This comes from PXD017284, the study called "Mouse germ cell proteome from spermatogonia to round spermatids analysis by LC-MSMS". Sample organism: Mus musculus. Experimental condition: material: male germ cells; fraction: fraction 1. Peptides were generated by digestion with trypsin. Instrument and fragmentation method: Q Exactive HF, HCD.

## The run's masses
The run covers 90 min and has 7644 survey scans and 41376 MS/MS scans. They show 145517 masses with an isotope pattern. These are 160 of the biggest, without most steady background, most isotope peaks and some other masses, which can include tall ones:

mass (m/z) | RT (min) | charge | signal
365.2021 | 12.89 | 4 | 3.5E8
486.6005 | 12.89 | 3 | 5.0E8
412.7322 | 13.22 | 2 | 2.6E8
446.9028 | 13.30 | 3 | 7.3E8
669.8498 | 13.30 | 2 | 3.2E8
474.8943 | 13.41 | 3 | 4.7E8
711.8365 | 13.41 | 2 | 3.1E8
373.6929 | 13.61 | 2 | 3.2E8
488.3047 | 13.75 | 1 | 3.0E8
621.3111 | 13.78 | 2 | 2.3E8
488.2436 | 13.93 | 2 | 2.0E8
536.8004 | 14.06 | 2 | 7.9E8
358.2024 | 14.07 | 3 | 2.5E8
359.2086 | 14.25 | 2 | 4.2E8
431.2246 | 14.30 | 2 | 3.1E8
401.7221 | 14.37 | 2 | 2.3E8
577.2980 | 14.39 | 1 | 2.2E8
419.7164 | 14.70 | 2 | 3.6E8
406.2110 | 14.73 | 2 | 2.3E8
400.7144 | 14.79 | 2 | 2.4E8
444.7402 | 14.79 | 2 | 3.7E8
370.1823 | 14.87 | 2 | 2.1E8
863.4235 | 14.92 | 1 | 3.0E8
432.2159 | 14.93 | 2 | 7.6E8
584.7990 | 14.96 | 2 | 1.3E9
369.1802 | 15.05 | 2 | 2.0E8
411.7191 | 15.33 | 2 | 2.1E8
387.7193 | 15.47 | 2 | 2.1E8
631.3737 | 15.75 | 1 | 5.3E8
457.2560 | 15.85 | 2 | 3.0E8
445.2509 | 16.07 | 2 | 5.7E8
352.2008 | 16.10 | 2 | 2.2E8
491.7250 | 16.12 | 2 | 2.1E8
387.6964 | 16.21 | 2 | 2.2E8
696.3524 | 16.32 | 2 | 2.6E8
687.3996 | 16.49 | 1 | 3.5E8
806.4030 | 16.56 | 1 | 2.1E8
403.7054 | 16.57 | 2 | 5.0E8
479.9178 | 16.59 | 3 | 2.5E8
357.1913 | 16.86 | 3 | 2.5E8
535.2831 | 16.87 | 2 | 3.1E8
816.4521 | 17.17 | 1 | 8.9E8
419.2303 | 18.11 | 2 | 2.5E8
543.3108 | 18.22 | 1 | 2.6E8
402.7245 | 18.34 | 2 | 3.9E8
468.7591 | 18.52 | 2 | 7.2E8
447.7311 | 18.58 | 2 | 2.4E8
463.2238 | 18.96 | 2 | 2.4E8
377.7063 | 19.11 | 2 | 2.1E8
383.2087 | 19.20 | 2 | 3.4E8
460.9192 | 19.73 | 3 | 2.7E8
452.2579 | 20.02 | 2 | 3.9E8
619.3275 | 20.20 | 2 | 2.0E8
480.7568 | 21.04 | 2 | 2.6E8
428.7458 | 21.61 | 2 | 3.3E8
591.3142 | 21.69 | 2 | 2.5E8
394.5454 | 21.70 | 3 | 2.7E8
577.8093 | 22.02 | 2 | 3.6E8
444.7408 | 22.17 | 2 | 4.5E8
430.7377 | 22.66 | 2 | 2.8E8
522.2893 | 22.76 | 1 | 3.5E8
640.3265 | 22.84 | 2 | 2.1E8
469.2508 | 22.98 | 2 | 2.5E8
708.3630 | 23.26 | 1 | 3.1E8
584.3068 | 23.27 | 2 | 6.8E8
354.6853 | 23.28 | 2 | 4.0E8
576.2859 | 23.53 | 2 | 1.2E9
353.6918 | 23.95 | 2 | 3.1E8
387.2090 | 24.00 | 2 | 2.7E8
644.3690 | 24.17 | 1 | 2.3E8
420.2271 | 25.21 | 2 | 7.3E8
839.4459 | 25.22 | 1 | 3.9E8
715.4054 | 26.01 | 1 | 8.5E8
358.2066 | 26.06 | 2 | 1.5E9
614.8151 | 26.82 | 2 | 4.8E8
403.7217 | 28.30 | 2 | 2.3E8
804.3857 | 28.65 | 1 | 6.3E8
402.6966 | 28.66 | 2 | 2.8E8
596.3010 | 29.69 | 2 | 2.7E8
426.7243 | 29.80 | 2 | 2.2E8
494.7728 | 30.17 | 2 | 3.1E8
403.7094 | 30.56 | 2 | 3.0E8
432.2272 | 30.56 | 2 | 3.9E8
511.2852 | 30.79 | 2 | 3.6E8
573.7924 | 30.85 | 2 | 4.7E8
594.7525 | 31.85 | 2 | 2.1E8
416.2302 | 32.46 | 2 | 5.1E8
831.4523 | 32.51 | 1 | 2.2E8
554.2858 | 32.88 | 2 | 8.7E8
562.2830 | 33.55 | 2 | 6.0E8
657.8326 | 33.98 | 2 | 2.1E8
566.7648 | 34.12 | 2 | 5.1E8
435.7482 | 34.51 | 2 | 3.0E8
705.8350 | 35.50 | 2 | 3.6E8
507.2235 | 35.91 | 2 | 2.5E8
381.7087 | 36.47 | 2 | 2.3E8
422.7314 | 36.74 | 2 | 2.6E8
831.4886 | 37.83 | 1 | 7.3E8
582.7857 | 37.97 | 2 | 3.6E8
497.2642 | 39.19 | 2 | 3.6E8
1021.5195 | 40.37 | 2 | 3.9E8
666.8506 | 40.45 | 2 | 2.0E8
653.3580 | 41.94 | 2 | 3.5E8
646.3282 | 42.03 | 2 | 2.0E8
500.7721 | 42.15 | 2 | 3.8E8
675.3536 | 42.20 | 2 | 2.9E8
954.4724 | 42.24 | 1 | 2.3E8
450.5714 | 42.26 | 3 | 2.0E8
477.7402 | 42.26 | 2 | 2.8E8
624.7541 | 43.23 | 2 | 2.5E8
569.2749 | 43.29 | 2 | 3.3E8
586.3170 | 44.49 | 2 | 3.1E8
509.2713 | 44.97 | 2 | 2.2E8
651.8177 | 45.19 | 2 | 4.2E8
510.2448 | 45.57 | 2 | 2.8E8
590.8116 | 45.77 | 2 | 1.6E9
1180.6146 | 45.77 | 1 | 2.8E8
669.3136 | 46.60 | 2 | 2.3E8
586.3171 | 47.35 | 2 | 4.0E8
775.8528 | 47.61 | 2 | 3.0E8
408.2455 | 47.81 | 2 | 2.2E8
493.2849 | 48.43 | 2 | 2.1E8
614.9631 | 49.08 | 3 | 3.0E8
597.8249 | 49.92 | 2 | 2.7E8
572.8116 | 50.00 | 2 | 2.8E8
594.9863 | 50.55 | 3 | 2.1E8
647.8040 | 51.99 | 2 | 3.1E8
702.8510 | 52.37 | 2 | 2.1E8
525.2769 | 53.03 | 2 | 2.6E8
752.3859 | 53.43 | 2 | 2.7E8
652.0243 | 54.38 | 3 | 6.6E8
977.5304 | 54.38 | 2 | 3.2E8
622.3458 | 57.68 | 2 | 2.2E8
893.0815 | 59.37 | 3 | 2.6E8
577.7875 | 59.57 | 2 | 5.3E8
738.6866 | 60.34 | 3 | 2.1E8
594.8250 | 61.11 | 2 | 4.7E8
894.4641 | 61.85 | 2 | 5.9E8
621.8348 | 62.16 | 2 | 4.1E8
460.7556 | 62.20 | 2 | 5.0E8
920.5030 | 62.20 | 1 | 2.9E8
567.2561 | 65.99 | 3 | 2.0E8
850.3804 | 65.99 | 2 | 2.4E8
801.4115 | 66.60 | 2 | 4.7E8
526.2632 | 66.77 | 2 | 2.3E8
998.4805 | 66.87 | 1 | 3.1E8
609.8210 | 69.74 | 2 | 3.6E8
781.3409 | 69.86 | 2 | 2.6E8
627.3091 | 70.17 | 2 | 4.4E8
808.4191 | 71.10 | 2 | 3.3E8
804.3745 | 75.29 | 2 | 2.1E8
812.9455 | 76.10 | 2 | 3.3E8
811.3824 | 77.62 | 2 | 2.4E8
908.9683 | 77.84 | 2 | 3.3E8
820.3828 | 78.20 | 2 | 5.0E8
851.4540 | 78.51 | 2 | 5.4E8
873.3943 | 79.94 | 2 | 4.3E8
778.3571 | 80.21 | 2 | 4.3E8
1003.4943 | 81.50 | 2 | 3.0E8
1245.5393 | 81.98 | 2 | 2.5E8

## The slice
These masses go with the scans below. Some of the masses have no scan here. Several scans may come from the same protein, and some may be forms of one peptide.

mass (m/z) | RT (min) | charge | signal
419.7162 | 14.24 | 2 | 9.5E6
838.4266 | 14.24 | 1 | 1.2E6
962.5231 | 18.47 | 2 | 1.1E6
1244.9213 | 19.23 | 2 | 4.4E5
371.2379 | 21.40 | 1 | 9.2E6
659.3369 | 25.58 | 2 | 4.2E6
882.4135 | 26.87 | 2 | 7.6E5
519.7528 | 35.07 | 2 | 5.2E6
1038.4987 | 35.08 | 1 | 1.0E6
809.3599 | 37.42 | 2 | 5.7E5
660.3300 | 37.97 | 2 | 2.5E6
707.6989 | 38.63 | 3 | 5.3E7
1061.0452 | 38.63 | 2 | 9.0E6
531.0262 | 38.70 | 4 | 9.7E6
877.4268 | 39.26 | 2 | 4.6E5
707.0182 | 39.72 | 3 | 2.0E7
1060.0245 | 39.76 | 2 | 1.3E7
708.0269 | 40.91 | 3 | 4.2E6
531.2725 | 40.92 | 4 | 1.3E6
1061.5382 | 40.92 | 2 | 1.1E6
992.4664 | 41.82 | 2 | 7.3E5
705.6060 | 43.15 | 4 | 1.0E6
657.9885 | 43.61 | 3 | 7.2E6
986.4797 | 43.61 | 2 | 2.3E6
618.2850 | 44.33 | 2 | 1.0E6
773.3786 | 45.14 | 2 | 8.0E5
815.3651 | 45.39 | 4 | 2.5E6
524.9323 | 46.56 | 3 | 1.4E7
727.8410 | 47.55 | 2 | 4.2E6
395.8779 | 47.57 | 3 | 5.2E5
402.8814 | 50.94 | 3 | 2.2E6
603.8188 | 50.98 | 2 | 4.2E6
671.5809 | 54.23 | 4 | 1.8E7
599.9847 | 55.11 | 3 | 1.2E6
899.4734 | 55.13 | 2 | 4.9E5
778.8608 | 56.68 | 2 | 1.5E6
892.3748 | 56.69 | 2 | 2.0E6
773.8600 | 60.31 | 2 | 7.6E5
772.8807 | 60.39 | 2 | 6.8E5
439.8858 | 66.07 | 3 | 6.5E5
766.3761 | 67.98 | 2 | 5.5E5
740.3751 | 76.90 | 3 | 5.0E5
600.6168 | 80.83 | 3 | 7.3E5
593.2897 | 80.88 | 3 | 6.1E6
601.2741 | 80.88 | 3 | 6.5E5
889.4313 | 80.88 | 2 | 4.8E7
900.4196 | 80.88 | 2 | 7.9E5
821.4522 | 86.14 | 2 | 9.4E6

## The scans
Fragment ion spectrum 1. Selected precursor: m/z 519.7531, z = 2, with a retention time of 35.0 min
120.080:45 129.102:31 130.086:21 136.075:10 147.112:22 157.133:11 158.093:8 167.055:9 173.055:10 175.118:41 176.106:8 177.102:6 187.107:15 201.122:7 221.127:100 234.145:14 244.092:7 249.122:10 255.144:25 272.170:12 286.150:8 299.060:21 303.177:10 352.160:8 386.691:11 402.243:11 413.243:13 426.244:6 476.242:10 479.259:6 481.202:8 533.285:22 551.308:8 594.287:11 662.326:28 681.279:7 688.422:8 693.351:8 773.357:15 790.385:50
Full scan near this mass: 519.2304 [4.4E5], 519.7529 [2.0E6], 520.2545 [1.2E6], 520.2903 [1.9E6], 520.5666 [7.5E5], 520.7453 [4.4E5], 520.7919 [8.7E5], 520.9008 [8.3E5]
Annotated peaks: {"175.118": "y1", "303.177": "y2", "402.243": "y3", "533.285": "y4", "662.326": "y5", "790.385": "y6", "249.122": "b2", "158.093": "y1-NH3", "286.150": "y2-NH3", "773.357": "y6-NH3", "386.691": "y6-H2O++", "221.127": "a2", "120.080": "F immonium"}
Top hit: TFQEMVQR
Reliability: very strong, 99%
From: Anaphase-promoting complex subunit 2 (Anapc2, Q8BZQ7)
Probably mixed in: DVHELVLSK [z=2] - y1 147.112, y2 234.145, b3 352.160, b4 481.202, b5 594.287, y6 688.422, b6 693.351

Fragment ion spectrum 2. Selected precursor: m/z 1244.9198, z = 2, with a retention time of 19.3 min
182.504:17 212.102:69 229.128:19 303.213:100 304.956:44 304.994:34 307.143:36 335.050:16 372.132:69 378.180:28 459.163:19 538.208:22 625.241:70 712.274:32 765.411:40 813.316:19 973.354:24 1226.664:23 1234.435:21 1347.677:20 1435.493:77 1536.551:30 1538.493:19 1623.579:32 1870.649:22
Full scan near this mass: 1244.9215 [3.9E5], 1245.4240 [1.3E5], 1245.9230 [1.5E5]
Annotated peaks: {"307.143": "y2", "378.180": "y3", "538.208": "y4", "625.241": "y5", "712.274": "y6", "813.316": "y7", "973.354": "y8", "1234.435": "y10", "1435.493": "y13", "1536.551": "y14", "1623.579": "y15", "1870.649": "y17", "212.102": "int. PN", "372.132": "int. PNC[Carbamidomethyl]", "459.163": "int. PNC[Carbamidomethyl]S"}
Top hit: MDPNC[Carbamidomethyl]SC[Carbamidomethyl]STGGSC[Carbamidomethyl]TC[Carbamidomethyl]TSSC[Carbamidomethyl]AC[Carbamidomethyl]K with an M+1 precursor
Reliability: very strong, 99%
From: Metallothionein-1 (Mt1, P02802)

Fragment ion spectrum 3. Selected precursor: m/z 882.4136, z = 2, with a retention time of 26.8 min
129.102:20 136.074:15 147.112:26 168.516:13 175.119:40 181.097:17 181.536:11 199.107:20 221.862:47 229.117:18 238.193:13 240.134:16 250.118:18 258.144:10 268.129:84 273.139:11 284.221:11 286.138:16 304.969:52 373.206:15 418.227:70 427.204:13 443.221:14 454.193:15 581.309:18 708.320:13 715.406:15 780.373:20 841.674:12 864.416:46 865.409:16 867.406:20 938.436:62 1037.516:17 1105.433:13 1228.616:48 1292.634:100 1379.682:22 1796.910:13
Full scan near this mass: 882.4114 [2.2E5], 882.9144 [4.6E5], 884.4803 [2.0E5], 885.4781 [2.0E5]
Annotated peaks: {"147.112": "y1", "418.227": "y4", "780.373": "y8", "867.406": "y9", "938.436": "y10", "1037.516": "y11", "1292.634": "y14", "1379.682": "y15", "129.102": "y1-H2O", "454.193": "b5-H2O", "240.134": "int. ASV-H2O", "258.144": "int. ASV", "268.129": "int. PTS-H2O", "286.138": "int. PTS"}
Top hit: DAPTSPASVASSSSTPSSK
Reliability: strong, 90%
From: Transducin-like enhancer protein 3 (Tle3, Q08122)

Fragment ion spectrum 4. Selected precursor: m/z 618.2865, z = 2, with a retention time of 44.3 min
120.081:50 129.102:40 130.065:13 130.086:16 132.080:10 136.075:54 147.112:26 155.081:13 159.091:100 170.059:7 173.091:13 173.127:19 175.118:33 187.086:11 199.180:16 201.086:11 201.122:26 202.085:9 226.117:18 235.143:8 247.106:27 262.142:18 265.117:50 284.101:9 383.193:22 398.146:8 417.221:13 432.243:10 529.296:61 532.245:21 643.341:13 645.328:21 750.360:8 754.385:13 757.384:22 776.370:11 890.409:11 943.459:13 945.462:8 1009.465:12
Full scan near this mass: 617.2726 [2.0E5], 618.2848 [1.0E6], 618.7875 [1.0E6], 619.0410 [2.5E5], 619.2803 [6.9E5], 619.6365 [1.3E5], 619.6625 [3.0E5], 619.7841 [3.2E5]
Annotated peaks: {"147.112": "y1", "262.142": "y2", "432.243": "y4", "529.296": "y5", "643.341": "y6", "757.384": "y7", "943.459": "y8", "129.102": "y1-H2O", "130.086": "y1-NH3", "265.117": "a2", "155.081": "int. PG", "383.193": "int. PGLD", "136.075": "Y immonium", "159.091": "W immonium"}
Top hit: EYWNNPGLDK
Reliability: very strong, 99%
From: Protein KRI1 homolog (Kri1, F6WIU1)

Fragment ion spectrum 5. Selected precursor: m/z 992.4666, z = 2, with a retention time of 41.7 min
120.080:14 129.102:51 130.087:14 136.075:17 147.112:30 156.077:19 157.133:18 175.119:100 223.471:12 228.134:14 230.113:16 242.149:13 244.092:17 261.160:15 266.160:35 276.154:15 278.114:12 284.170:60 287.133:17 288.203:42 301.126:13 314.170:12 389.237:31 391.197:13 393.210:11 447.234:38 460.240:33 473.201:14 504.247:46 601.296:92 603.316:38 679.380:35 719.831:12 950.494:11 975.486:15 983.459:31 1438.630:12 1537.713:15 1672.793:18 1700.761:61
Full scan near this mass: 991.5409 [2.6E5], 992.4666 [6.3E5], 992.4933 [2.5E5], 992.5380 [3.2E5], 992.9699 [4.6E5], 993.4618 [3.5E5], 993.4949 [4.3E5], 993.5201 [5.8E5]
Annotated peaks: {"147.112": "y1", "284.170": "y2", "447.234": "y3", "242.149": "b3", "1438.630": "b15", "1537.713": "b16", "1700.761": "b17", "129.102": "y1-H2O", "130.087": "y1-NH3", "266.160": "y2-H2O", "601.296": "y10-NH3++", "157.133": "a2", "983.459": "precursor-H2O++", "287.133": "int. AQS", "136.075": "Y immonium"}
Top hit: AIGSASEGAQSSLQEVYHK with a sodium ion in place of a proton (+21.982 Da) (unlocalised)
Reliability: weak, 40%
From: Proteasome subunit alpha type-5 (Psma5, Q9Z2U1), if the peptide is right

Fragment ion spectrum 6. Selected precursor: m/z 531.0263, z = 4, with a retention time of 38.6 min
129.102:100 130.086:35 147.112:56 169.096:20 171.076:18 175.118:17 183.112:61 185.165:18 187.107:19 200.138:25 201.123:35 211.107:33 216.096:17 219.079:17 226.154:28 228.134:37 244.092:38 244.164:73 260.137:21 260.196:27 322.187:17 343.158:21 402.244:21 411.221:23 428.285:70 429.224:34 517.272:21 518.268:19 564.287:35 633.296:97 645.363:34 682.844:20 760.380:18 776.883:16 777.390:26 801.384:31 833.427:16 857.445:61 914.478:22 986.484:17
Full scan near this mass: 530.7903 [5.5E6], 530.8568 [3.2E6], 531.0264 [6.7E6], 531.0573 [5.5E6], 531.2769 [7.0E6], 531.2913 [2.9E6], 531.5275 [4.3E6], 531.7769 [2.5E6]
Annotated peaks: {"175.118": "y1", "402.244": "y3", "517.272": "y4", "645.363": "y5", "760.380": "y6", "857.445": "y7", "429.224": "y7++", "986.484": "y8", "682.844": "y12++", "776.883": "y14++", "518.268": "y14+++", "833.427": "y15++", "228.134": "b2", "211.107": "b2-NH3", "200.138": "a2", "343.158": "int. NEV", "411.221": "int. AIEP", "777.390": "y14++ isotope"}
Top hit: LNEVITSHGAIEPDKDNIR
Reliability: very strong, 99%
From: Glycylpeptide N-tetradecanoyltransferase 2 (Nmt2, O70311)

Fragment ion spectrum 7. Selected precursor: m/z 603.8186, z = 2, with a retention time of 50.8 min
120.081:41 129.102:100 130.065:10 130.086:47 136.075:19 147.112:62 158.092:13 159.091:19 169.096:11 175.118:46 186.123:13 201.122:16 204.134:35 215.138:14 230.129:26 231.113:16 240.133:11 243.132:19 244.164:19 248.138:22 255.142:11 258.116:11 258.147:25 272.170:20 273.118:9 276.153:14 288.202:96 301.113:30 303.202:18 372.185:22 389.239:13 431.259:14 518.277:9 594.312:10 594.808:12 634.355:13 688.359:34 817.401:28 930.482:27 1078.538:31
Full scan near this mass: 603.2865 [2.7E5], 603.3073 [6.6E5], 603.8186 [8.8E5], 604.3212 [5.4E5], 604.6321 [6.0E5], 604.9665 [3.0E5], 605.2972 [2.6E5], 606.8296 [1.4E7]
Annotated peaks: {"147.112": "y1", "276.153": "y2", "389.239": "y3", "518.277": "y4", "1078.538": "y9", "186.123": "b2", "129.102": "y1-H2O", "130.086": "y1-NH3", "258.147": "y2-H2O", "169.096": "b2-NH3", "594.808": "precursor-H2O++", "120.081": "F immonium"}
Top hit: KGFNLEELEK
Reliability: very strong, 99%
From: Guanine nucleotide-binding protein-like 3 (Gnl3, Q8CI11)

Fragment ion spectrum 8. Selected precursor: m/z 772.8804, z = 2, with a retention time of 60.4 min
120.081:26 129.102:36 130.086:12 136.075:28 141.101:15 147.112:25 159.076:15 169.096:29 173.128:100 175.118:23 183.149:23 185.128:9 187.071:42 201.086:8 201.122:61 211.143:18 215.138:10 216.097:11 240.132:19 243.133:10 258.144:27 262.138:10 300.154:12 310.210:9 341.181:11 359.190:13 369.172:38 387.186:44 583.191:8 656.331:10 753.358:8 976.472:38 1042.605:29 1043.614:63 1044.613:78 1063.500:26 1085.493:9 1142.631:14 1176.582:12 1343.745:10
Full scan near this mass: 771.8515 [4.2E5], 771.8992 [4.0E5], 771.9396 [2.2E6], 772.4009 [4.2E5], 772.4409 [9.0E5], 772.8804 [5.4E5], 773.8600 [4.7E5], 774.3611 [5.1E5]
Annotated peaks: {"175.118": "y1", "976.472": "y8", "1063.500": "y9", "1176.582": "y10", "169.096": "b2", "240.132": "b3", "369.172": "b4", "141.101": "a2", "341.181": "a4"}
Top hit: PAAELSPTELTEMR
Reliability: strong, 90%
From: Large ribosomal subunit protein mL39 (Mrpl39, Q9JKF7)

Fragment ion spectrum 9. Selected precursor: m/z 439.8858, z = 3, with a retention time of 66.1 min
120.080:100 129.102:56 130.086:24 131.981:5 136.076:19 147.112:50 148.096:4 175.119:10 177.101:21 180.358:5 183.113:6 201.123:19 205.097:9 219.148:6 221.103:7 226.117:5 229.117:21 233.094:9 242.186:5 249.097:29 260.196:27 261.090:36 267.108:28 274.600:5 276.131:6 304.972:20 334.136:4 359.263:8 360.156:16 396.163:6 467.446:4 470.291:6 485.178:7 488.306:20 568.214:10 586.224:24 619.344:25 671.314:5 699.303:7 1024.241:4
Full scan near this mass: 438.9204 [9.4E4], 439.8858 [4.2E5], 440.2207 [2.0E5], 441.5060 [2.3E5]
Annotated peaks: {"147.112": "y1", "260.196": "y2", "359.263": "y3", "488.306": "y4", "619.344": "y5", "267.108": "b2", "586.224": "b5", "699.303": "b6", "129.102": "y1-H2O", "130.086": "y1-NH3", "242.186": "y2-H2O", "470.291": "y4-H2O", "249.097": "b2-H2O", "396.163": "b3-H2O", "568.214": "b5-H2O", "671.314": "a6", "201.123": "int. EV-CO", "229.117": "int. EV", "233.094": "int. ME-CO", "261.090": "int. ME", "360.156": "int. MEV", "120.080": "F immonium"}
Top hit: EHFDGIMEVLK
Reliability: very strong, 99%
From: Uncharacterized aarF domain-containing protein kinase 5 (Adck5, Q80V03)

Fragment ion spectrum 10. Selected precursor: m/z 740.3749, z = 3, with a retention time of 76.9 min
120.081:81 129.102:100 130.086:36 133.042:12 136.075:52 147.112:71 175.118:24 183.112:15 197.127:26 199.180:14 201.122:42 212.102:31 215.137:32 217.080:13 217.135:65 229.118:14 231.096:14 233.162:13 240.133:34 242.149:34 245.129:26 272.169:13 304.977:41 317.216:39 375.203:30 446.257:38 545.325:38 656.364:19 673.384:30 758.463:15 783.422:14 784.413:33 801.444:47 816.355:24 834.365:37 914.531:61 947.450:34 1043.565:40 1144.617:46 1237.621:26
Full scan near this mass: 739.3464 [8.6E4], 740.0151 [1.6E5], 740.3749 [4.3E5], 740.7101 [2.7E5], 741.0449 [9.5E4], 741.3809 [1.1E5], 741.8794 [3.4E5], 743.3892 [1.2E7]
Annotated peaks: {"147.112": "y1", "317.216": "y3", "446.257": "y4", "545.325": "y5", "673.384": "y6", "801.444": "y7", "914.531": "y8", "1043.565": "y9", "1144.617": "y10", "834.365": "b7", "947.450": "b8", "129.102": "y1-H2O", "130.086": "y1-NH3", "656.364": "y6-NH3", "783.422": "y7-H2O", "784.413": "y7-NH3", "240.133": "b2-H2O", "816.355": "b7-H2O", "201.122": "int. VE-CO", "217.080": "int. DT", "229.118": "int. VE", "231.096": "int. TE", "242.149": "int. LQ", "133.042": "C(cam) immonium"}
Top hit: EKDTSC[Carbamidomethyl]LLQTELQQVEGLK
Reliability: very strong, 99%
From: RUN and FYVE domain-containing protein 1 (Rufy1, Q8BIJ7)

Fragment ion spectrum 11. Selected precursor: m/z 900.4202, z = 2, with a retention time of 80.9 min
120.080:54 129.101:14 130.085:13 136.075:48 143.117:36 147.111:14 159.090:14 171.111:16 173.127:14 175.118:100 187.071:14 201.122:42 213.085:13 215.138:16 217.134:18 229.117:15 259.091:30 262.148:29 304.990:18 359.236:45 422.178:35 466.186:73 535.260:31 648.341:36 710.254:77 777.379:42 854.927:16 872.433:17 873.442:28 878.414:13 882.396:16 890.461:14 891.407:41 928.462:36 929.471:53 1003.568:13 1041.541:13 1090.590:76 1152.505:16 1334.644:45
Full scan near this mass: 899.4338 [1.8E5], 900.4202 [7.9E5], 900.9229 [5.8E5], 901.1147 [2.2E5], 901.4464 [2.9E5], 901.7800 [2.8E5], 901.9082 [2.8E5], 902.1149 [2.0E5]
Annotated peaks: {"175.118": "y1", "262.148": "y2", "422.178": "y3", "535.260": "y4", "648.341": "y5", "777.379": "y6", "890.461": "y7", "1003.568": "y8", "1090.590": "y9", "1334.644": "y11", "171.111": "b2", "466.186": "b5", "710.254": "b7", "1152.505": "b11", "873.442": "y7-NH3", "143.117": "a2", "891.407": "precursor-H2O++", "173.127": "int. SL-CO", "201.122": "int. SL"}
Top hit: GLGTDEDSLIEIIC[Carbamidomethyl]SR + a sodium ion in place of a proton (+21.982 Da) (site open)
Reliability: strong, 90%
From: Annexin A2 (Anxa2, P07356)

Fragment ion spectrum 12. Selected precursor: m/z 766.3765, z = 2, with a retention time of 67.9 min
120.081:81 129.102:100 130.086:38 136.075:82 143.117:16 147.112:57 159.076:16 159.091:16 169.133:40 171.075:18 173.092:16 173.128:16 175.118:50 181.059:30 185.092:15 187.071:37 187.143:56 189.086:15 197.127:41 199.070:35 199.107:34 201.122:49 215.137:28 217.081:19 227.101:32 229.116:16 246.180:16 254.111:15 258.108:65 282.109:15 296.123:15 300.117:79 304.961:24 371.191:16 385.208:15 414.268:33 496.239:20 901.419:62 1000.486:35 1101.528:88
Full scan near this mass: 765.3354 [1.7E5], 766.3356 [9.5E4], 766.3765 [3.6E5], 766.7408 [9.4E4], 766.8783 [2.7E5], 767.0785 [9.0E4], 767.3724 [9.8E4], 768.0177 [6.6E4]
Annotated peaks: {"147.112": "y1", "246.180": "y2", "901.419": "y7", "1000.486": "y8", "1101.528": "y9", "217.081": "b2", "129.102": "y1-H2O", "130.086": "y1-NH3", "199.070": "b2-H2O", "300.117": "b3-H2O", "189.086": "a2", "173.128": "int. TV-CO", "187.143": "int. TI-CO", "197.127": "int. TI-H2O", "201.122": "int. TV", "215.137": "int. TI", "120.081": "F immonium", "136.075": "Y immonium"}
Top hit: ESTITVSYEEFVK
Reliability: very strong, 99%
From: ATPase family AAA domain-containing protein 5 (Atad5, Q4QY64)

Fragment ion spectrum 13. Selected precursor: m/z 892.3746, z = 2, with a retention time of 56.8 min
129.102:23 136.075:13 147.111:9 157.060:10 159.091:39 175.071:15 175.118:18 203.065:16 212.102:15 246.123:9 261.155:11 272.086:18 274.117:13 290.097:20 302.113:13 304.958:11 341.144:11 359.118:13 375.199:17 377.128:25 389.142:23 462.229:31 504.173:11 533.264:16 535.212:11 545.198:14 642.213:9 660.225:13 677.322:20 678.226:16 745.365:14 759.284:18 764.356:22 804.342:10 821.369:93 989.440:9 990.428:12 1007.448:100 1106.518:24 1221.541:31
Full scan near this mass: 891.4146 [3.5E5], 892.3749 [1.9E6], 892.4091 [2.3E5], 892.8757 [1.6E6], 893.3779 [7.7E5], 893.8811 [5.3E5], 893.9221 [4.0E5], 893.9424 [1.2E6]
Annotated peaks: {"147.111": "y1", "261.155": "y2", "375.199": "y3", "462.229": "y4", "533.264": "y5", "677.322": "y7", "764.356": "y8", "821.369": "y9", "1007.448": "y10", "1106.518": "y11", "1221.541": "y12", "175.071": "b2", "290.097": "b3", "377.128": "b4", "678.226": "b6", "129.102": "y1-H2O", "804.342": "y9-NH3", "989.440": "y10-H2O", "990.428": "y10-NH3", "157.060": "b2-H2O", "272.086": "b3-H2O", "359.118": "b4-H2O", "545.198": "b5-H2O", "660.225": "b6-H2O", "759.284": "b7-H2O", "203.065": "int. SD", "246.123": "int. SW-CO", "274.117": "int. SW", "302.113": "int. WD", "389.142": "int. DSW", "504.173": "int. DSWD", "159.091": "W immonium"}
Top hit: SSDSWDVWGSGSASNNK
Reliability: very strong, 99%
From: ADP-ribosylation factor GTPase-activating protein 1 (Arfgap1, Q9EPJ9)

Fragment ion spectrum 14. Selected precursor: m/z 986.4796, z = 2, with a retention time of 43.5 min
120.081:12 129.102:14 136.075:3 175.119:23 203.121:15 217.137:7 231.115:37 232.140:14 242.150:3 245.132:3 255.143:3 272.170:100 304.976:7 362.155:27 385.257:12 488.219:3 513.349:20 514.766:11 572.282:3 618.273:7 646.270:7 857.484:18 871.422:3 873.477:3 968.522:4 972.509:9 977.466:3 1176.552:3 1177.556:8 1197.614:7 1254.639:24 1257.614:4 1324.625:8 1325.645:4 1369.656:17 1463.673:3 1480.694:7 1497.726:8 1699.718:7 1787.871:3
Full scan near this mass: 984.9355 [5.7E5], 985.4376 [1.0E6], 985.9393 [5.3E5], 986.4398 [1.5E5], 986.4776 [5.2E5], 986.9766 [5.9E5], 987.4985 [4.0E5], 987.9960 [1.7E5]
Annotated peaks: {"175.119": "y1", "385.257": "y3", "513.349": "y4", "857.484": "y8", "972.509": "y9", "1197.614": "y11", "1254.639": "y12", "1369.656": "y13", "1497.726": "y14", "871.422": "y16++", "231.115": "b2", "362.155": "b3", "1480.694": "y14-NH3", "203.121": "a2", "217.137": "int. MI-CO", "242.150": "int. IQ", "245.132": "int. MI", "488.219": "int. MIQD"}
Top hit: MVMIQDGPQN[Deamidated]TGADKPLR
Reliability: very strong, 98%
From: Far upstream element-binding protein 1 (Fubp1, Q91WJ8)

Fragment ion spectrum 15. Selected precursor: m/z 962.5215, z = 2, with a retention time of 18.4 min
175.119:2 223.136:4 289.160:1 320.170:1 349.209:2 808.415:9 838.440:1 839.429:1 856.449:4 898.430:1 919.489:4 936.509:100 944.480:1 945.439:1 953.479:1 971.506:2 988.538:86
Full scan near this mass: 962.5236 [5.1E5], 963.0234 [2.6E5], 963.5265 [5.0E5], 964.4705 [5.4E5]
Annotated peaks: none made
Top hit: not identified

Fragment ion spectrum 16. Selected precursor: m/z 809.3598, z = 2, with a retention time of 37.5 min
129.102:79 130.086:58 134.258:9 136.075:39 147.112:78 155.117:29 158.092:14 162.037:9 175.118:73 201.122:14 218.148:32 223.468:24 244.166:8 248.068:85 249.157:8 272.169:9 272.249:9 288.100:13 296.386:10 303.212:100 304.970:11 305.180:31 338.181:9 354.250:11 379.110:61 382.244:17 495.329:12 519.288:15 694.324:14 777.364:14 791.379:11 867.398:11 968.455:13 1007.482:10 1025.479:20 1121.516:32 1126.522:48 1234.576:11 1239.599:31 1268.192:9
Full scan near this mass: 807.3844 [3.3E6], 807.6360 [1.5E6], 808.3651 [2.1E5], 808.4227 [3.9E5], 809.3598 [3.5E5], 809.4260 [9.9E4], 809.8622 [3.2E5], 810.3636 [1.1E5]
Annotated peaks: {"147.112": "y1", "218.148": "y2", "305.180": "y3", "867.398": "y8", "968.455": "y9", "1025.479": "y10", "1126.522": "y11", "1239.599": "y12", "248.068": "b2", "379.110": "b3", "129.102": "y1-H2O", "130.086": "y1-NH3", "201.122": "y2-NH3", "1007.482": "y10-H2O"}
Top hit: SC[Carbamidomethyl]MLTGTPESVQSAK + a sodium ion in place of a proton (+21.982 Da) (site open)
Reliability: strong, 90%
From: Far upstream element-binding protein 1 (Fubp1, Q91WJ8)

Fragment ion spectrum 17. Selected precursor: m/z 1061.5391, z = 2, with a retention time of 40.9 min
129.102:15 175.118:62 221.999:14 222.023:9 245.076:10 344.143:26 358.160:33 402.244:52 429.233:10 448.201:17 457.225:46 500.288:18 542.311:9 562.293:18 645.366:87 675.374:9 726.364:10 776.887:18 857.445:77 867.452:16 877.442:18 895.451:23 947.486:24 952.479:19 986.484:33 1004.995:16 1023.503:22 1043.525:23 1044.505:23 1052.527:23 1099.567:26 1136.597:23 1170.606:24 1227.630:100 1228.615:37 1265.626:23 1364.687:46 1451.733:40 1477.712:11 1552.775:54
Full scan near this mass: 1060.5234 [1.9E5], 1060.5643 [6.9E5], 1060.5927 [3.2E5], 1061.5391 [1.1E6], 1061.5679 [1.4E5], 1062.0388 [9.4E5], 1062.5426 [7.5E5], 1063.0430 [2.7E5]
Relative to scan 6, the neutral mass is about 0.99 Da heavier. Shared peaks include that scan's y1, y3, y5, y7, y8 and y14++.
Annotated peaks: {"175.118": "y1", "402.244": "y3", "645.366": "y5", "857.445": "y7", "986.484": "y8", "1099.567": "y9", "1170.606": "y10", "1227.630": "y11", "1364.687": "y12", "1451.733": "y13", "726.364": "y13++", "1552.775": "y14", "776.887": "y14++", "947.486": "y17++", "1004.995": "y18++", "358.160": "b3", "457.225": "b4", "895.451": "b8", "952.479": "b9", "1023.503": "b10", "1136.597": "b11", "1265.626": "b12", "1477.712": "b14", "877.442": "b8-H2O", "429.233": "a4", "867.452": "a8", "1052.527": "precursor-H2O++", "245.076": "int. N[Deamidated]E", "344.143": "int. N[Deamidated]EV"}
Top hit: LN[Deamidated]EVITSHGAIEPDKDNIR
Reliability: very strong, 99%
From: Glycylpeptide N-tetradecanoyltransferase 2 (Nmt2, O70311)

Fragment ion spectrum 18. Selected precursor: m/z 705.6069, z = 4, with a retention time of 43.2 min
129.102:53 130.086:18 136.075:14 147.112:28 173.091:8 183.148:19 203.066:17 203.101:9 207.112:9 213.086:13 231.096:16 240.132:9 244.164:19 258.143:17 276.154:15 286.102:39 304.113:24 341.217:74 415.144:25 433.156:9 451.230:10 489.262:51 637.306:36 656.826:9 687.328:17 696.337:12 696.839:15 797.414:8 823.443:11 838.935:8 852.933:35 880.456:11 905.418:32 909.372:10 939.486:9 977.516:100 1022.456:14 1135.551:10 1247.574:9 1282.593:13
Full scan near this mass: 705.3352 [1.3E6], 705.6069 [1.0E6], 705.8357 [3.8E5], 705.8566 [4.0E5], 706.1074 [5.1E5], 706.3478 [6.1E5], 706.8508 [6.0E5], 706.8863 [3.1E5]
Annotated peaks: {"147.112": "y1", "905.418": "y8", "939.486": "b8", "852.933": "b15++", "129.102": "y1-H2O", "130.086": "y1-NH3"}
Top hit: VTRPQELDLTTHQGQPITEEEQAAK
Reliability: weak, 60%
From: Ras association (RalGDS/AF-6) and pleckstrin homology domains 1 (Raph1, F2Z3U3), if the peptide is right

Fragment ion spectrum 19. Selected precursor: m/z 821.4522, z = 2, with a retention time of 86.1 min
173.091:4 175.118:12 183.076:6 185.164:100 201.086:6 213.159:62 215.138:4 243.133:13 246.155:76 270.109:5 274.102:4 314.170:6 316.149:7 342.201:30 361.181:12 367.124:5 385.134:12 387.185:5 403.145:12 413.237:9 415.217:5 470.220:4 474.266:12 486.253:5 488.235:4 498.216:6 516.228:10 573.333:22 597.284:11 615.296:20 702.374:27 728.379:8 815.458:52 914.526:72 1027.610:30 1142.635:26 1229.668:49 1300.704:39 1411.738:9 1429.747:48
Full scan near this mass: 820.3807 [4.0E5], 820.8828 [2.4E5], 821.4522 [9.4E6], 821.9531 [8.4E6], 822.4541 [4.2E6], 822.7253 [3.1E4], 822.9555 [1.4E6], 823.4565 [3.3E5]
Annotated peaks: {"175.118": "y1", "246.155": "y2", "361.181": "y3", "474.266": "y4", "573.333": "y5", "702.374": "y6", "815.458": "y7", "914.526": "y8", "1027.610": "y9", "1142.635": "y10", "1229.668": "y11", "1300.704": "y12", "1429.747": "y13", "213.159": "b2", "342.201": "b3", "413.237": "b4", "615.296": "b6", "728.379": "b7", "1411.738": "y13-H2O", "597.284": "b6-H2O", "185.164": "a2", "173.091": "int. EA-CO", "183.076": "int. EA-H2O", "201.086": "int. EA", "215.138": "int. IE-CO", "243.133": "int. IE", "274.102": "int. ASD", "314.170": "int. IEA", "316.149": "int. SDI", "387.185": "int. ASDI", "403.145": "int. EASD", "415.217": "int. SDIV"}
Top hit: VIEASDIVLEVLDAR
Reliability: very strong, 99%
From: Guanine nucleotide-binding protein-like 3 (Gnl3, Q8CI11)

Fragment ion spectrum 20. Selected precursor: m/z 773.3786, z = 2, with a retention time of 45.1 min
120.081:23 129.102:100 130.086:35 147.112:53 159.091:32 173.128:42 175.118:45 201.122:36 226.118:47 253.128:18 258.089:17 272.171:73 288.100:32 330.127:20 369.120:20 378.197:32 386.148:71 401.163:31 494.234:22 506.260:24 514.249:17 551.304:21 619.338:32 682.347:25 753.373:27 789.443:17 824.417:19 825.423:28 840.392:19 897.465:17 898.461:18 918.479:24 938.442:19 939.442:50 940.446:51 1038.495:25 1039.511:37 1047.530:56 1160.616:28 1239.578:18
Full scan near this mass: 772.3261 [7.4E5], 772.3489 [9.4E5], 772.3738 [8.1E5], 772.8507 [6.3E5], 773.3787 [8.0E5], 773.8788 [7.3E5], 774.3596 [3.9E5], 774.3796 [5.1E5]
Annotated peaks: {"147.112": "y1", "378.197": "y4", "506.260": "y5", "619.338": "y6", "789.443": "y8", "918.479": "y9", "1047.530": "y10", "1160.616": "y11", "258.089": "b2", "386.148": "b3", "129.102": "y1-H2O", "130.086": "y1-NH3", "369.120": "b3-NH3", "330.127": "int. EEA"}
Top hit: C[Carbamidomethyl]PQIEEAVIQSGSK
Reliability: very strong, 99%
From: Guanine nucleotide-binding protein-like 3 (Gnl3, Q8CI11)

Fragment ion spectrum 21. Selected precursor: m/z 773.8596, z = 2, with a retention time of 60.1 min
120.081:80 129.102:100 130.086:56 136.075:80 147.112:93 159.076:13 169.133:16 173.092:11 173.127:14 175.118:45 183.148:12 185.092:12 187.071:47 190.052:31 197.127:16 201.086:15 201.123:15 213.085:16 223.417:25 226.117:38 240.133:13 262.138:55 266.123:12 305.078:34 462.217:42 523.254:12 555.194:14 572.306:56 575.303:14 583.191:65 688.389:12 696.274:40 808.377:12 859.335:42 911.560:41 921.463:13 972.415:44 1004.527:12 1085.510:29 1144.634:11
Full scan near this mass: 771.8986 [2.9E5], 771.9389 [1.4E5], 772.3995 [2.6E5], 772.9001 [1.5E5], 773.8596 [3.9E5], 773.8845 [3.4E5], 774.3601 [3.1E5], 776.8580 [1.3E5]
Annotated peaks: {"147.112": "y1", "262.138": "y2", "462.217": "y4", "575.303": "y5", "688.389": "y6", "583.191": "b6", "696.274": "b7", "859.335": "b8", "972.415": "b9", "1085.510": "b10", "129.102": "y1-H2O", "130.086": "y1-NH3", "555.194": "a6", "159.076": "int. SA", "173.092": "int. AE-CO", "201.086": "int. AE", "136.075": "Y immonium"}
Top hit: C[Pyro-carbamidomethyl]SASGHLYILAEDK
Reliability: moderate, 65%
From: Isoleucine--tRNA ligase, mitochondrial (Iars2, Q8BIJ6), if the peptide is right

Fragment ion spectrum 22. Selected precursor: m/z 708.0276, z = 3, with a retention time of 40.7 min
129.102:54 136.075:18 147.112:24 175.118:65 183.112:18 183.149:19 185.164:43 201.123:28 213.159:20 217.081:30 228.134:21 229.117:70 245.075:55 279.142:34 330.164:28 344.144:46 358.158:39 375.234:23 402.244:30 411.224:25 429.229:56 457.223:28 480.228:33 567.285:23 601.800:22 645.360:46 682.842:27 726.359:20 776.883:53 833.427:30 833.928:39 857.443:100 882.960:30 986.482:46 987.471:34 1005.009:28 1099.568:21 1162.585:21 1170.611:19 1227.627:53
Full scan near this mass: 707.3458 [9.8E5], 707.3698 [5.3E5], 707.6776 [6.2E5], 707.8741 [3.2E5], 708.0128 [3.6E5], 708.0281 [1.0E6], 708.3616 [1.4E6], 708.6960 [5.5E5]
Same neutral mass as scan 17, in a different charge state and at about the same time. Shared peaks include scan 17's y5, y7, y8, y9, y10, y11, y13++ and y14++.
Annotated peaks: {"175.118": "y1", "402.244": "y3", "645.360": "y5", "857.443": "y7", "429.229": "y7++", "986.482": "y8", "1099.568": "y9", "1170.611": "y10", "1227.627": "y11", "682.842": "y12++", "726.359": "y13++", "776.883": "y14++", "833.427": "y15++", "882.960": "y16++", "229.117": "b2", "358.158": "b3", "457.223": "b4", "201.123": "a2", "330.164": "a3", "185.164": "int. VI-CO", "213.159": "int. VI", "217.081": "int. N[Deamidated]E-CO", "228.134": "int. NI", "245.075": "int. N[Deamidated]E", "344.144": "int. N[Deamidated]EV", "411.224": "int. AIEP", "833.928": "y15++ isotope"}
Top hit: LN[Deamidated]EVITSHGAIEPDKDNIR
Reliability: very strong, 98%
From: Glycylpeptide N-tetradecanoyltransferase 2 (Nmt2, O70311)

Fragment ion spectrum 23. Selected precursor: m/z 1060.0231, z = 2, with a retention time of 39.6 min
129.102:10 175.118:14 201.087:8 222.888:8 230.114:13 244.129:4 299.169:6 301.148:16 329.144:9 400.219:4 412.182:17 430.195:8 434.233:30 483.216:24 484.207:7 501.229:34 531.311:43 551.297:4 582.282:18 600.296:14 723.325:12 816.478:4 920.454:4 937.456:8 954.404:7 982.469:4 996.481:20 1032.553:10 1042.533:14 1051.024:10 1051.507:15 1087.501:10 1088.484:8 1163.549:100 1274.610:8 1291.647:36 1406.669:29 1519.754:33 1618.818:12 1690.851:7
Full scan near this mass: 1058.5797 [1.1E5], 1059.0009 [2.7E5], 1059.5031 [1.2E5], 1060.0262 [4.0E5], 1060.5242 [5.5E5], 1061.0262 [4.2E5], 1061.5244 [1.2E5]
Annotated peaks: {"175.118": "y1", "434.233": "y4", "723.325": "y7", "937.456": "y9", "1163.549": "y11", "582.282": "y11++", "1291.647": "y12", "1406.669": "y13", "1519.754": "y14", "1618.818": "y15", "201.087": "b2", "430.195": "b4", "501.229": "b5", "600.296": "b6", "1274.610": "y12-NH3", "412.182": "b4-H2O", "483.216": "b5-H2O", "484.207": "b5-NH3", "1051.024": "precursor-H2O++", "1051.507": "precursor-NH3++", "230.114": "int. TQ", "244.129": "int. DK", "299.169": "int. QAV", "301.148": "int. ATQ", "400.219": "int. TQAV"}
Top hit: EATQAVLDKPETLSSDASTR
Reliability: very strong, 99%
From: Very long-chain specific acyl-CoA dehydrogenase, mitochondrial (Acadvl, P50544)

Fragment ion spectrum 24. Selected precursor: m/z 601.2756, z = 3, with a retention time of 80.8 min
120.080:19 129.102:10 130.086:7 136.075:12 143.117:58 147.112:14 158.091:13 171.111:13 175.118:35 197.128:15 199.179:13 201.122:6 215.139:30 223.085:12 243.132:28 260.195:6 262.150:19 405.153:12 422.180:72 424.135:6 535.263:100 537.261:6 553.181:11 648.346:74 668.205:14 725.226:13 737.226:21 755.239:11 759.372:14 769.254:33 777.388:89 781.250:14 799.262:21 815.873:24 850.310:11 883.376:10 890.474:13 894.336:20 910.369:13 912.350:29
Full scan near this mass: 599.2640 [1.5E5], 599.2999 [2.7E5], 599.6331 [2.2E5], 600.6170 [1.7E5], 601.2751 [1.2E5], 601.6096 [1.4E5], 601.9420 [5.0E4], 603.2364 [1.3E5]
Against scan 11, this peptide measures about 1.98 Da heavier. Recurring here: scan 11's b2, y1, y2, y3, y4, y5, y6 and y7.
Annotated peaks: {"175.118": "y1", "262.150": "y2", "422.180": "y3", "535.263": "y4", "648.346": "y5", "777.388": "y6", "890.474": "y7", "171.111": "b2", "799.262": "b8", "912.350": "b9", "158.091": "y1-NH3", "405.153": "y3-NH3", "759.372": "y6-H2O", "781.250": "b8-H2O", "894.336": "b9-H2O", "143.117": "a2", "201.122": "int. SL", "215.139": "int. IE-CO", "243.132": "int. IE"}
Top hit: GLGTDEDSLIEIIC[Carbamidomethyl]SR and an aluminium ion in place of three protons (+23.958 Da), position not fixed by the fragments
Reliability: strong, 90%
From: Annexin A2 (Anxa2, P07356)

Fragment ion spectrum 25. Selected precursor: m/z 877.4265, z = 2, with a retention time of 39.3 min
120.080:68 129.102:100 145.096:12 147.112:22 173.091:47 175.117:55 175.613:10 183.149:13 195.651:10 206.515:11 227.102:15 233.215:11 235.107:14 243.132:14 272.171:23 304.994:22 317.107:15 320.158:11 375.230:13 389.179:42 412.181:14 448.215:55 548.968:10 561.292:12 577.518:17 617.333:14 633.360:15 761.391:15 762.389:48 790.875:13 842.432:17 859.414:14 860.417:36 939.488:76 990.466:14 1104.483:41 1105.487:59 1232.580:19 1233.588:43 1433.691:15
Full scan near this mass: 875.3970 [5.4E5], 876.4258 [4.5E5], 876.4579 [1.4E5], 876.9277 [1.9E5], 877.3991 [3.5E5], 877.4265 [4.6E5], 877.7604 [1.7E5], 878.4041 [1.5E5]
Annotated peaks: {"175.117": "y1", "375.230": "y3", "617.333": "y5", "860.417": "y7", "1104.483": "y9", "1232.580": "y10", "173.091": "b2", "320.158": "b3", "389.179": "b4-H2O", "145.096": "a2", "120.080": "F immonium", "1105.487": "y9 isotope", "1233.588": "y10 isotope"}
Top hit: TAFSLKDEQDQNSLR with an M+2 precursor
Reliability: very strong, 99%
From: ATPase family AAA domain-containing protein 5 (Atad5, Q4QY64)

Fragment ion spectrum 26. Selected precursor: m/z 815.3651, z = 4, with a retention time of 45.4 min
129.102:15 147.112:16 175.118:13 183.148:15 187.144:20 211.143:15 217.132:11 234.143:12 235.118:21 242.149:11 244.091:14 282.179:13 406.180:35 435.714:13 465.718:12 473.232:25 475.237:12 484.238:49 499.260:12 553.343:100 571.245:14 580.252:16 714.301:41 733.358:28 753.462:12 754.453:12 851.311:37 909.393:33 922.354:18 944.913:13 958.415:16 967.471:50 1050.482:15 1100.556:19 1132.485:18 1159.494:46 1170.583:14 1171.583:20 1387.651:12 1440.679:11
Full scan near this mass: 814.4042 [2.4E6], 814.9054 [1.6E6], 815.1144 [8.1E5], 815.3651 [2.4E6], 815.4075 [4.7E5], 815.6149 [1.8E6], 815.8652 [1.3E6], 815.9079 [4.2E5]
Annotated peaks: none made
Top hit: no peptide assigned

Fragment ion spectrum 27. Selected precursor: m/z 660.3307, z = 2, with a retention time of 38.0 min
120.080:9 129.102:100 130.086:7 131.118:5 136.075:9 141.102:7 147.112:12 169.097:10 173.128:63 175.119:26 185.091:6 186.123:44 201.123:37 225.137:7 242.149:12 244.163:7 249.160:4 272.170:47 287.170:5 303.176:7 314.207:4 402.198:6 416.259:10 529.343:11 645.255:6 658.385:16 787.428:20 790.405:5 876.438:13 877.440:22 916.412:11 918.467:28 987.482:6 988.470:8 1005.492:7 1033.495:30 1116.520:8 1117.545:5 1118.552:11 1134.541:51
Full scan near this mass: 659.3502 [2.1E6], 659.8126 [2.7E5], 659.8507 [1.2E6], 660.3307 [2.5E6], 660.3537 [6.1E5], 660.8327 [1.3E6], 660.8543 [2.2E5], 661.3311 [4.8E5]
Annotated peaks: {"175.119": "y1", "303.176": "y2", "416.259": "y3", "529.343": "y4", "658.385": "y5", "787.428": "y6", "918.467": "y7", "1033.495": "y8", "1134.541": "y9", "186.123": "b2", "287.170": "b3", "402.198": "b4", "1116.520": "y9-H2O", "169.097": "b2-NH3", "645.255": "b6-NH3"}
Top hit: GKTDMEEIIQR
Reliability: very strong, 99%
From: Polyadenylate-binding protein-interacting protein 1 (Paip1, Q8VE62)

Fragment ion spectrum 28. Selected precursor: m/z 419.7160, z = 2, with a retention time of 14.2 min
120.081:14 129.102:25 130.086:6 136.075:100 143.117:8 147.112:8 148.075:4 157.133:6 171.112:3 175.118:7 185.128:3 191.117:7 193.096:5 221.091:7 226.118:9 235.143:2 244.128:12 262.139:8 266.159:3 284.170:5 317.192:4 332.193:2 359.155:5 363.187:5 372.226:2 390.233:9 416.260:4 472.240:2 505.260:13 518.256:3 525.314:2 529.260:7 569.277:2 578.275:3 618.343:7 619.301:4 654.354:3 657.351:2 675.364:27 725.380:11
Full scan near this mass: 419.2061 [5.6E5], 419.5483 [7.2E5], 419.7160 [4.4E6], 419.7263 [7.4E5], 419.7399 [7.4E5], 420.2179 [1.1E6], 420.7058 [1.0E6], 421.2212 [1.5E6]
Annotated peaks: {"147.112": "y1", "262.139": "y2", "390.233": "y3", "505.260": "y4", "618.343": "y5", "675.364": "y6", "221.091": "b2", "129.102": "y1-H2O", "130.086": "y1-NH3", "244.128": "y2-H2O", "372.226": "y3-H2O", "657.351": "y6-H2O", "193.096": "a2", "143.117": "int. GI-CO", "171.112": "int. GI", "359.155": "int. DKD", "472.240": "int. IDKD", "136.075": "Y immonium"}
Top hit: YGIDKDK
Reliability: very strong, 99%
From: Src substrate cortactin (Cttn, Q60598)

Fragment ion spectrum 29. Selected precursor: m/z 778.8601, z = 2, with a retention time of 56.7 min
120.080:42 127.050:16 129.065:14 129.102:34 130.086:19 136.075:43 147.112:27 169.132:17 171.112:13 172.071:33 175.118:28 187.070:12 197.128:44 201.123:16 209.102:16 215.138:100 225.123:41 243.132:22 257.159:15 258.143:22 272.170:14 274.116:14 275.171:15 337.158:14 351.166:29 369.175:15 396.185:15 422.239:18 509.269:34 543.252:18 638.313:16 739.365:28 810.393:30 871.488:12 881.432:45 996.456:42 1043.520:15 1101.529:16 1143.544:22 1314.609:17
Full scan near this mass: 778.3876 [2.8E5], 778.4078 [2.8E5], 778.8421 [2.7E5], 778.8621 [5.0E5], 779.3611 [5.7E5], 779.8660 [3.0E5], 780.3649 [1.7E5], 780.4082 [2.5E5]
Annotated peaks: {"147.112": "y1", "275.171": "y2", "422.239": "y3", "509.269": "y4", "638.313": "y5", "739.365": "y6", "810.393": "y7", "881.432": "y8", "996.456": "y9", "1143.544": "y10", "1314.609": "y12", "243.132": "b2", "129.102": "y1-H2O", "130.086": "y1-NH3", "257.159": "y2-H2O", "258.143": "y2-NH3", "225.123": "b2-H2O", "396.185": "b4-H2O", "543.252": "b5-H2O", "215.138": "a2", "171.112": "int. LG", "172.071": "int. GN", "187.070": "int. DA", "120.080": "F immonium"}
Top hit: ELGNFDAATESFQK
Reliability: very strong, 99%
From: Tetratricopeptide repeat domain 13 (Ttc13, A0A1L1SSC7)

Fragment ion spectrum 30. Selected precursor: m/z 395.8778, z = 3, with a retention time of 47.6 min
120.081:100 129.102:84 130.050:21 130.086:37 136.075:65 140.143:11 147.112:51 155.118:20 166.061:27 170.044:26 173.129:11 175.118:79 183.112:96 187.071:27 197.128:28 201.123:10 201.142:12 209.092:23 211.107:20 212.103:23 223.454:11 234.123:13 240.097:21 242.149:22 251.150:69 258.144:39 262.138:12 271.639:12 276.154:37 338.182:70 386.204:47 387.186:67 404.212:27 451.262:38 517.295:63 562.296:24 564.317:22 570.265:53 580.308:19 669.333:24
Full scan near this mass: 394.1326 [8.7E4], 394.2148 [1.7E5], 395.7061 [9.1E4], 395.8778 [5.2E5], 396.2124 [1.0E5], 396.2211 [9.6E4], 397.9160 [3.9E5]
Annotated peaks: {"147.112": "y1", "276.154": "y2", "404.212": "y3", "517.295": "y4", "251.150": "b2", "570.265": "b5", "669.333": "b6", "129.102": "y1-H2O", "130.086": "y1-NH3", "258.144": "y2-H2O", "386.204": "y3-H2O", "387.186": "y3-NH3", "338.182": "a3", "242.149": "int. IQ", "120.081": "F immonium"}
Top hit: IHN[Deamidated]FGVIQEK
Reliability: strong, 90%
From: Very long-chain specific acyl-CoA dehydrogenase, mitochondrial (Acadvl, P50544)

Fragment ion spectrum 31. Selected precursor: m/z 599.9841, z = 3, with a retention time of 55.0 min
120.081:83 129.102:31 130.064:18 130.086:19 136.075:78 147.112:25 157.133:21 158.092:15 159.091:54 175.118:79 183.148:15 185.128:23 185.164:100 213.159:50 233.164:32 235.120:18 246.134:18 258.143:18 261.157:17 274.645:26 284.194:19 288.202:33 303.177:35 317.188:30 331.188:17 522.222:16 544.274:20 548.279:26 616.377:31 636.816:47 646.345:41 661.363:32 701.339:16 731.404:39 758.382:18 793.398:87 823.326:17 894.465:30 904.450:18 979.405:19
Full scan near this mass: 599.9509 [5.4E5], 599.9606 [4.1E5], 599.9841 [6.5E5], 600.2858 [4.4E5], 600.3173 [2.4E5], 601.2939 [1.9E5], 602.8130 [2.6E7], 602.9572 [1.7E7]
Annotated peaks: {"175.118": "y1", "303.177": "y2", "904.450": "y7", "636.816": "y10++", "701.339": "y11++", "793.398": "y13++", "213.159": "b2", "284.194": "b3", "158.092": "y1-NH3", "185.164": "a2", "157.133": "int. IA-CO", "185.128": "int. IA", "120.081": "F immonium"}
Top hit: VIALEPDRPEVFEQR
Reliability: very strong, 99%
From: Tetratricopeptide repeat domain 13 (Ttc13, A0A1L1SSC7)

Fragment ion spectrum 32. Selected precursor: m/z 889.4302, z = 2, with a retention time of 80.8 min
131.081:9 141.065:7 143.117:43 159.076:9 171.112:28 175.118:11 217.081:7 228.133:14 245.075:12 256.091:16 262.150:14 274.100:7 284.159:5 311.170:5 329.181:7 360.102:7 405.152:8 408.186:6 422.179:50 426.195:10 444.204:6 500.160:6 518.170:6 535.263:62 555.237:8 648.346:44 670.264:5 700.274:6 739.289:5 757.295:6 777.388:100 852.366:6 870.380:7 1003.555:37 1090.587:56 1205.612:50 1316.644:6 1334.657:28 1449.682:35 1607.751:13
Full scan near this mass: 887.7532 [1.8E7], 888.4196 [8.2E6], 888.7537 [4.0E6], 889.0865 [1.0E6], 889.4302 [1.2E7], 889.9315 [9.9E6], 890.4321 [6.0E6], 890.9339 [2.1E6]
Against scan 11, this peptide measures about 21.98 Da lighter. Recurring here: scan 11's y2, y3, y4, y5, y6, y8, y9 and y11. Shifted by that mass: scan 11's b5 to 444.204.
Annotated peaks: {"175.118": "y1", "262.150": "y2", "422.179": "y3", "535.263": "y4", "648.346": "y5", "777.388": "y6", "1003.555": "y8", "1090.587": "y9", "1205.612": "y10", "1334.657": "y11", "1449.682": "y12", "1607.751": "y14", "171.112": "b2", "228.133": "b3", "329.181": "b4", "444.204": "b5", "405.152": "y3-NH3", "1316.644": "y11-H2O", "311.170": "b4-H2O", "426.195": "b5-H2O", "555.237": "b6-H2O", "670.264": "b7-H2O", "757.295": "b8-H2O", "870.380": "b9-H2O", "143.117": "a2", "131.081": "int. GT-CO", "141.065": "int. GT-H2O", "159.076": "int. GT", "217.081": "int. TD", "245.075": "int. DE", "256.091": "int. GTD-H2O", "274.100": "int. GTD", "360.102": "int. DED"}
Top hit: GLGTDEDSLIEIIC[Carbamidomethyl]SR
Reliability: very strong, 99%
From: Annexin A2 (Anxa2, P07356)

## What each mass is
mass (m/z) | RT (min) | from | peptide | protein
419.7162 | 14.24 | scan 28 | YGIDKDK | Cttn
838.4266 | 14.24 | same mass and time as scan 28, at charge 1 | YGIDKDK | Cttn
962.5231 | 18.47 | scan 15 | unlabelled | -
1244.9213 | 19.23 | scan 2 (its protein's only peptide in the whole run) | MDPNC[Carbamidomethyl]SC[Carbamidomethyl]STGGSC[Carbamidomethyl]TC[Carbamidomethyl]TSSC[Carbamidomethyl]AC[Carbamidomethyl]K with an M+1 precursor | Mt1 (rests on one peptide)
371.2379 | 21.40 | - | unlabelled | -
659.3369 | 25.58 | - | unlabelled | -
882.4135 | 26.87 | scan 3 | DAPTSPASVASSSSTPSSK | Tle3
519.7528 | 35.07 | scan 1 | TFQEMVQR | Anapc2
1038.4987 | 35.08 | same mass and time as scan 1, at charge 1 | TFQEMVQR | Anapc2
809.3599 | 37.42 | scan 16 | SC[Carbamidomethyl]MLTGTPESVQSAK plus a sodium ion in place of a proton (+21.982 Da), site not determined | Fubp1
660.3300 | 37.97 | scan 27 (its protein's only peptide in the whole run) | GKTDMEEIIQR | Paip1 (rests on one peptide)
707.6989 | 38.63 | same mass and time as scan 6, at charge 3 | LNEVITSHGAIEPDKDNIR | Nmt2
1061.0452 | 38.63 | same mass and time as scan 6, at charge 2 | LNEVITSHGAIEPDKDNIR | Nmt2
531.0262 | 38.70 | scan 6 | LNEVITSHGAIEPDKDNIR | Nmt2
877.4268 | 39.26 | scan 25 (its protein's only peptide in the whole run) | TAFSLKDEQDQNSLR with an M+2 precursor | Atad5 (rests on one peptide)
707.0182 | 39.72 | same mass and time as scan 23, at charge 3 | EATQAVLDKPETLSSDASTR | Acadvl
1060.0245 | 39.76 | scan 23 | EATQAVLDKPETLSSDASTR | Acadvl
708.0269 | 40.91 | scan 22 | LN[Deamidated]EVITSHGAIEPDKDNIR | Nmt2
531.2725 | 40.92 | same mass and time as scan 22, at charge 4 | LN[Deamidated]EVITSHGAIEPDKDNIR | Nmt2
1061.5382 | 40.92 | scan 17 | LN[Deamidated]EVITSHGAIEPDKDNIR | Nmt2
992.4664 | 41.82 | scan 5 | AIGSASEGAQSSLQEVYHK with a sodium ion in place of a proton (+21.982 Da) (unlocalised) (only a guess) | Psma5, if the peptide is right
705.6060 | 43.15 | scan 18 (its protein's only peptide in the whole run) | VTRPQELDLTTHQGQPITEEEQAAK (uncertain) | Raph1, if the peptide is right (rests on one peptide)
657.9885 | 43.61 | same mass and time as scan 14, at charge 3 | MVMIQDGPQN[Deamidated]TGADKPLR | Fubp1
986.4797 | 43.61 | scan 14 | MVMIQDGPQN[Deamidated]TGADKPLR | Fubp1
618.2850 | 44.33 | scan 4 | EYWNNPGLDK | Kri1
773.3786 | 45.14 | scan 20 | C[Carbamidomethyl]PQIEEAVIQSGSK | Gnl3
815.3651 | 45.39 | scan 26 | unlabelled | -
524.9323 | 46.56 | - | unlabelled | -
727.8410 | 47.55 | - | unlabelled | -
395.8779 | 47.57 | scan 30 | IHN[Deamidated]FGVIQEK | Acadvl
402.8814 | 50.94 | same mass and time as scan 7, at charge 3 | KGFNLEELEK | Gnl3
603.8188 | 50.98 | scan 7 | KGFNLEELEK | Gnl3
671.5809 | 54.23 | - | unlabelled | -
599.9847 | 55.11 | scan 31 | VIALEPDRPEVFEQR | Ttc13
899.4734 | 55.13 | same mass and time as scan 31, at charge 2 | VIALEPDRPEVFEQR | Ttc13
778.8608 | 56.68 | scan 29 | ELGNFDAATESFQK | Ttc13
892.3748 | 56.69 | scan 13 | SSDSWDVWGSGSASNNK | Arfgap1
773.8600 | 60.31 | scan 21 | C[Pyro-carbamidomethyl]SASGHLYILAEDK (uncertain) | Iars2, if the peptide is right
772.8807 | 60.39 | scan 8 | PAAELSPTELTEMR | Mrpl39
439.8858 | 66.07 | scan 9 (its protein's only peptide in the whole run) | EHFDGIMEVLK | Adck5 (rests on one peptide)
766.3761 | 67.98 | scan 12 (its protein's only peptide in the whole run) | ESTITVSYEEFVK | Atad5 (rests on one peptide)
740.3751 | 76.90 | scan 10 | EKDTSC[Carbamidomethyl]LLQTELQQVEGLK | Rufy1
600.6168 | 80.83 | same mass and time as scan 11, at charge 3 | GLGTDEDSLIEIIC[Carbamidomethyl]SR + a sodium ion in place of a proton (+21.982 Da) (site open) | Anxa2
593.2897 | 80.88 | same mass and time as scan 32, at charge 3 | GLGTDEDSLIEIIC[Carbamidomethyl]SR | Anxa2
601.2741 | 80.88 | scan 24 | GLGTDEDSLIEIIC[Carbamidomethyl]SR, carrying an aluminium ion in place of three protons (+23.958 Da) at an undetermined site | Anxa2
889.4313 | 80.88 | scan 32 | GLGTDEDSLIEIIC[Carbamidomethyl]SR | Anxa2
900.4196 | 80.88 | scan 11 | GLGTDEDSLIEIIC[Carbamidomethyl]SR, carrying a sodium ion in place of a proton (+21.982 Da) at an undetermined site | Anxa2
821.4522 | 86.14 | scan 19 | VIEASDIVLEVLDAR | Gnl3

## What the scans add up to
- Scans 7, 19 and 20: 3 peptides of Guanine nucleotide-binding protein-like 3 (Gnl3, Q8CI11). These scans cover residues 135-149, 156-169 and 420-429 of its 538 residues.
- Scans 12 and 25: 2 peptides of ATPase family AAA domain-containing protein 5 (Atad5, Q4QY64). These scans cover residues 257-269 and 497-511 of its 1826 residues.
- Scans 14 and 16: 2 peptides of Far upstream element-binding protein 1 (Fubp1, Q91WJ8). These scans cover residues 143-157 and 215-232 of its 651 residues.
- Scans 23 and 30: 2 peptides of Very long-chain specific acyl-CoA dehydrogenase, mitochondrial (Acadvl, P50544). These scans cover residues 44-63 and 374-383 of its 656 residues.
- Scans 29 and 31: 2 peptides of Tetratricopeptide repeat domain 13 (Ttc13, A0A1L1SSC7). These scans cover residues 193-207 and 314-327 of its 844 residues.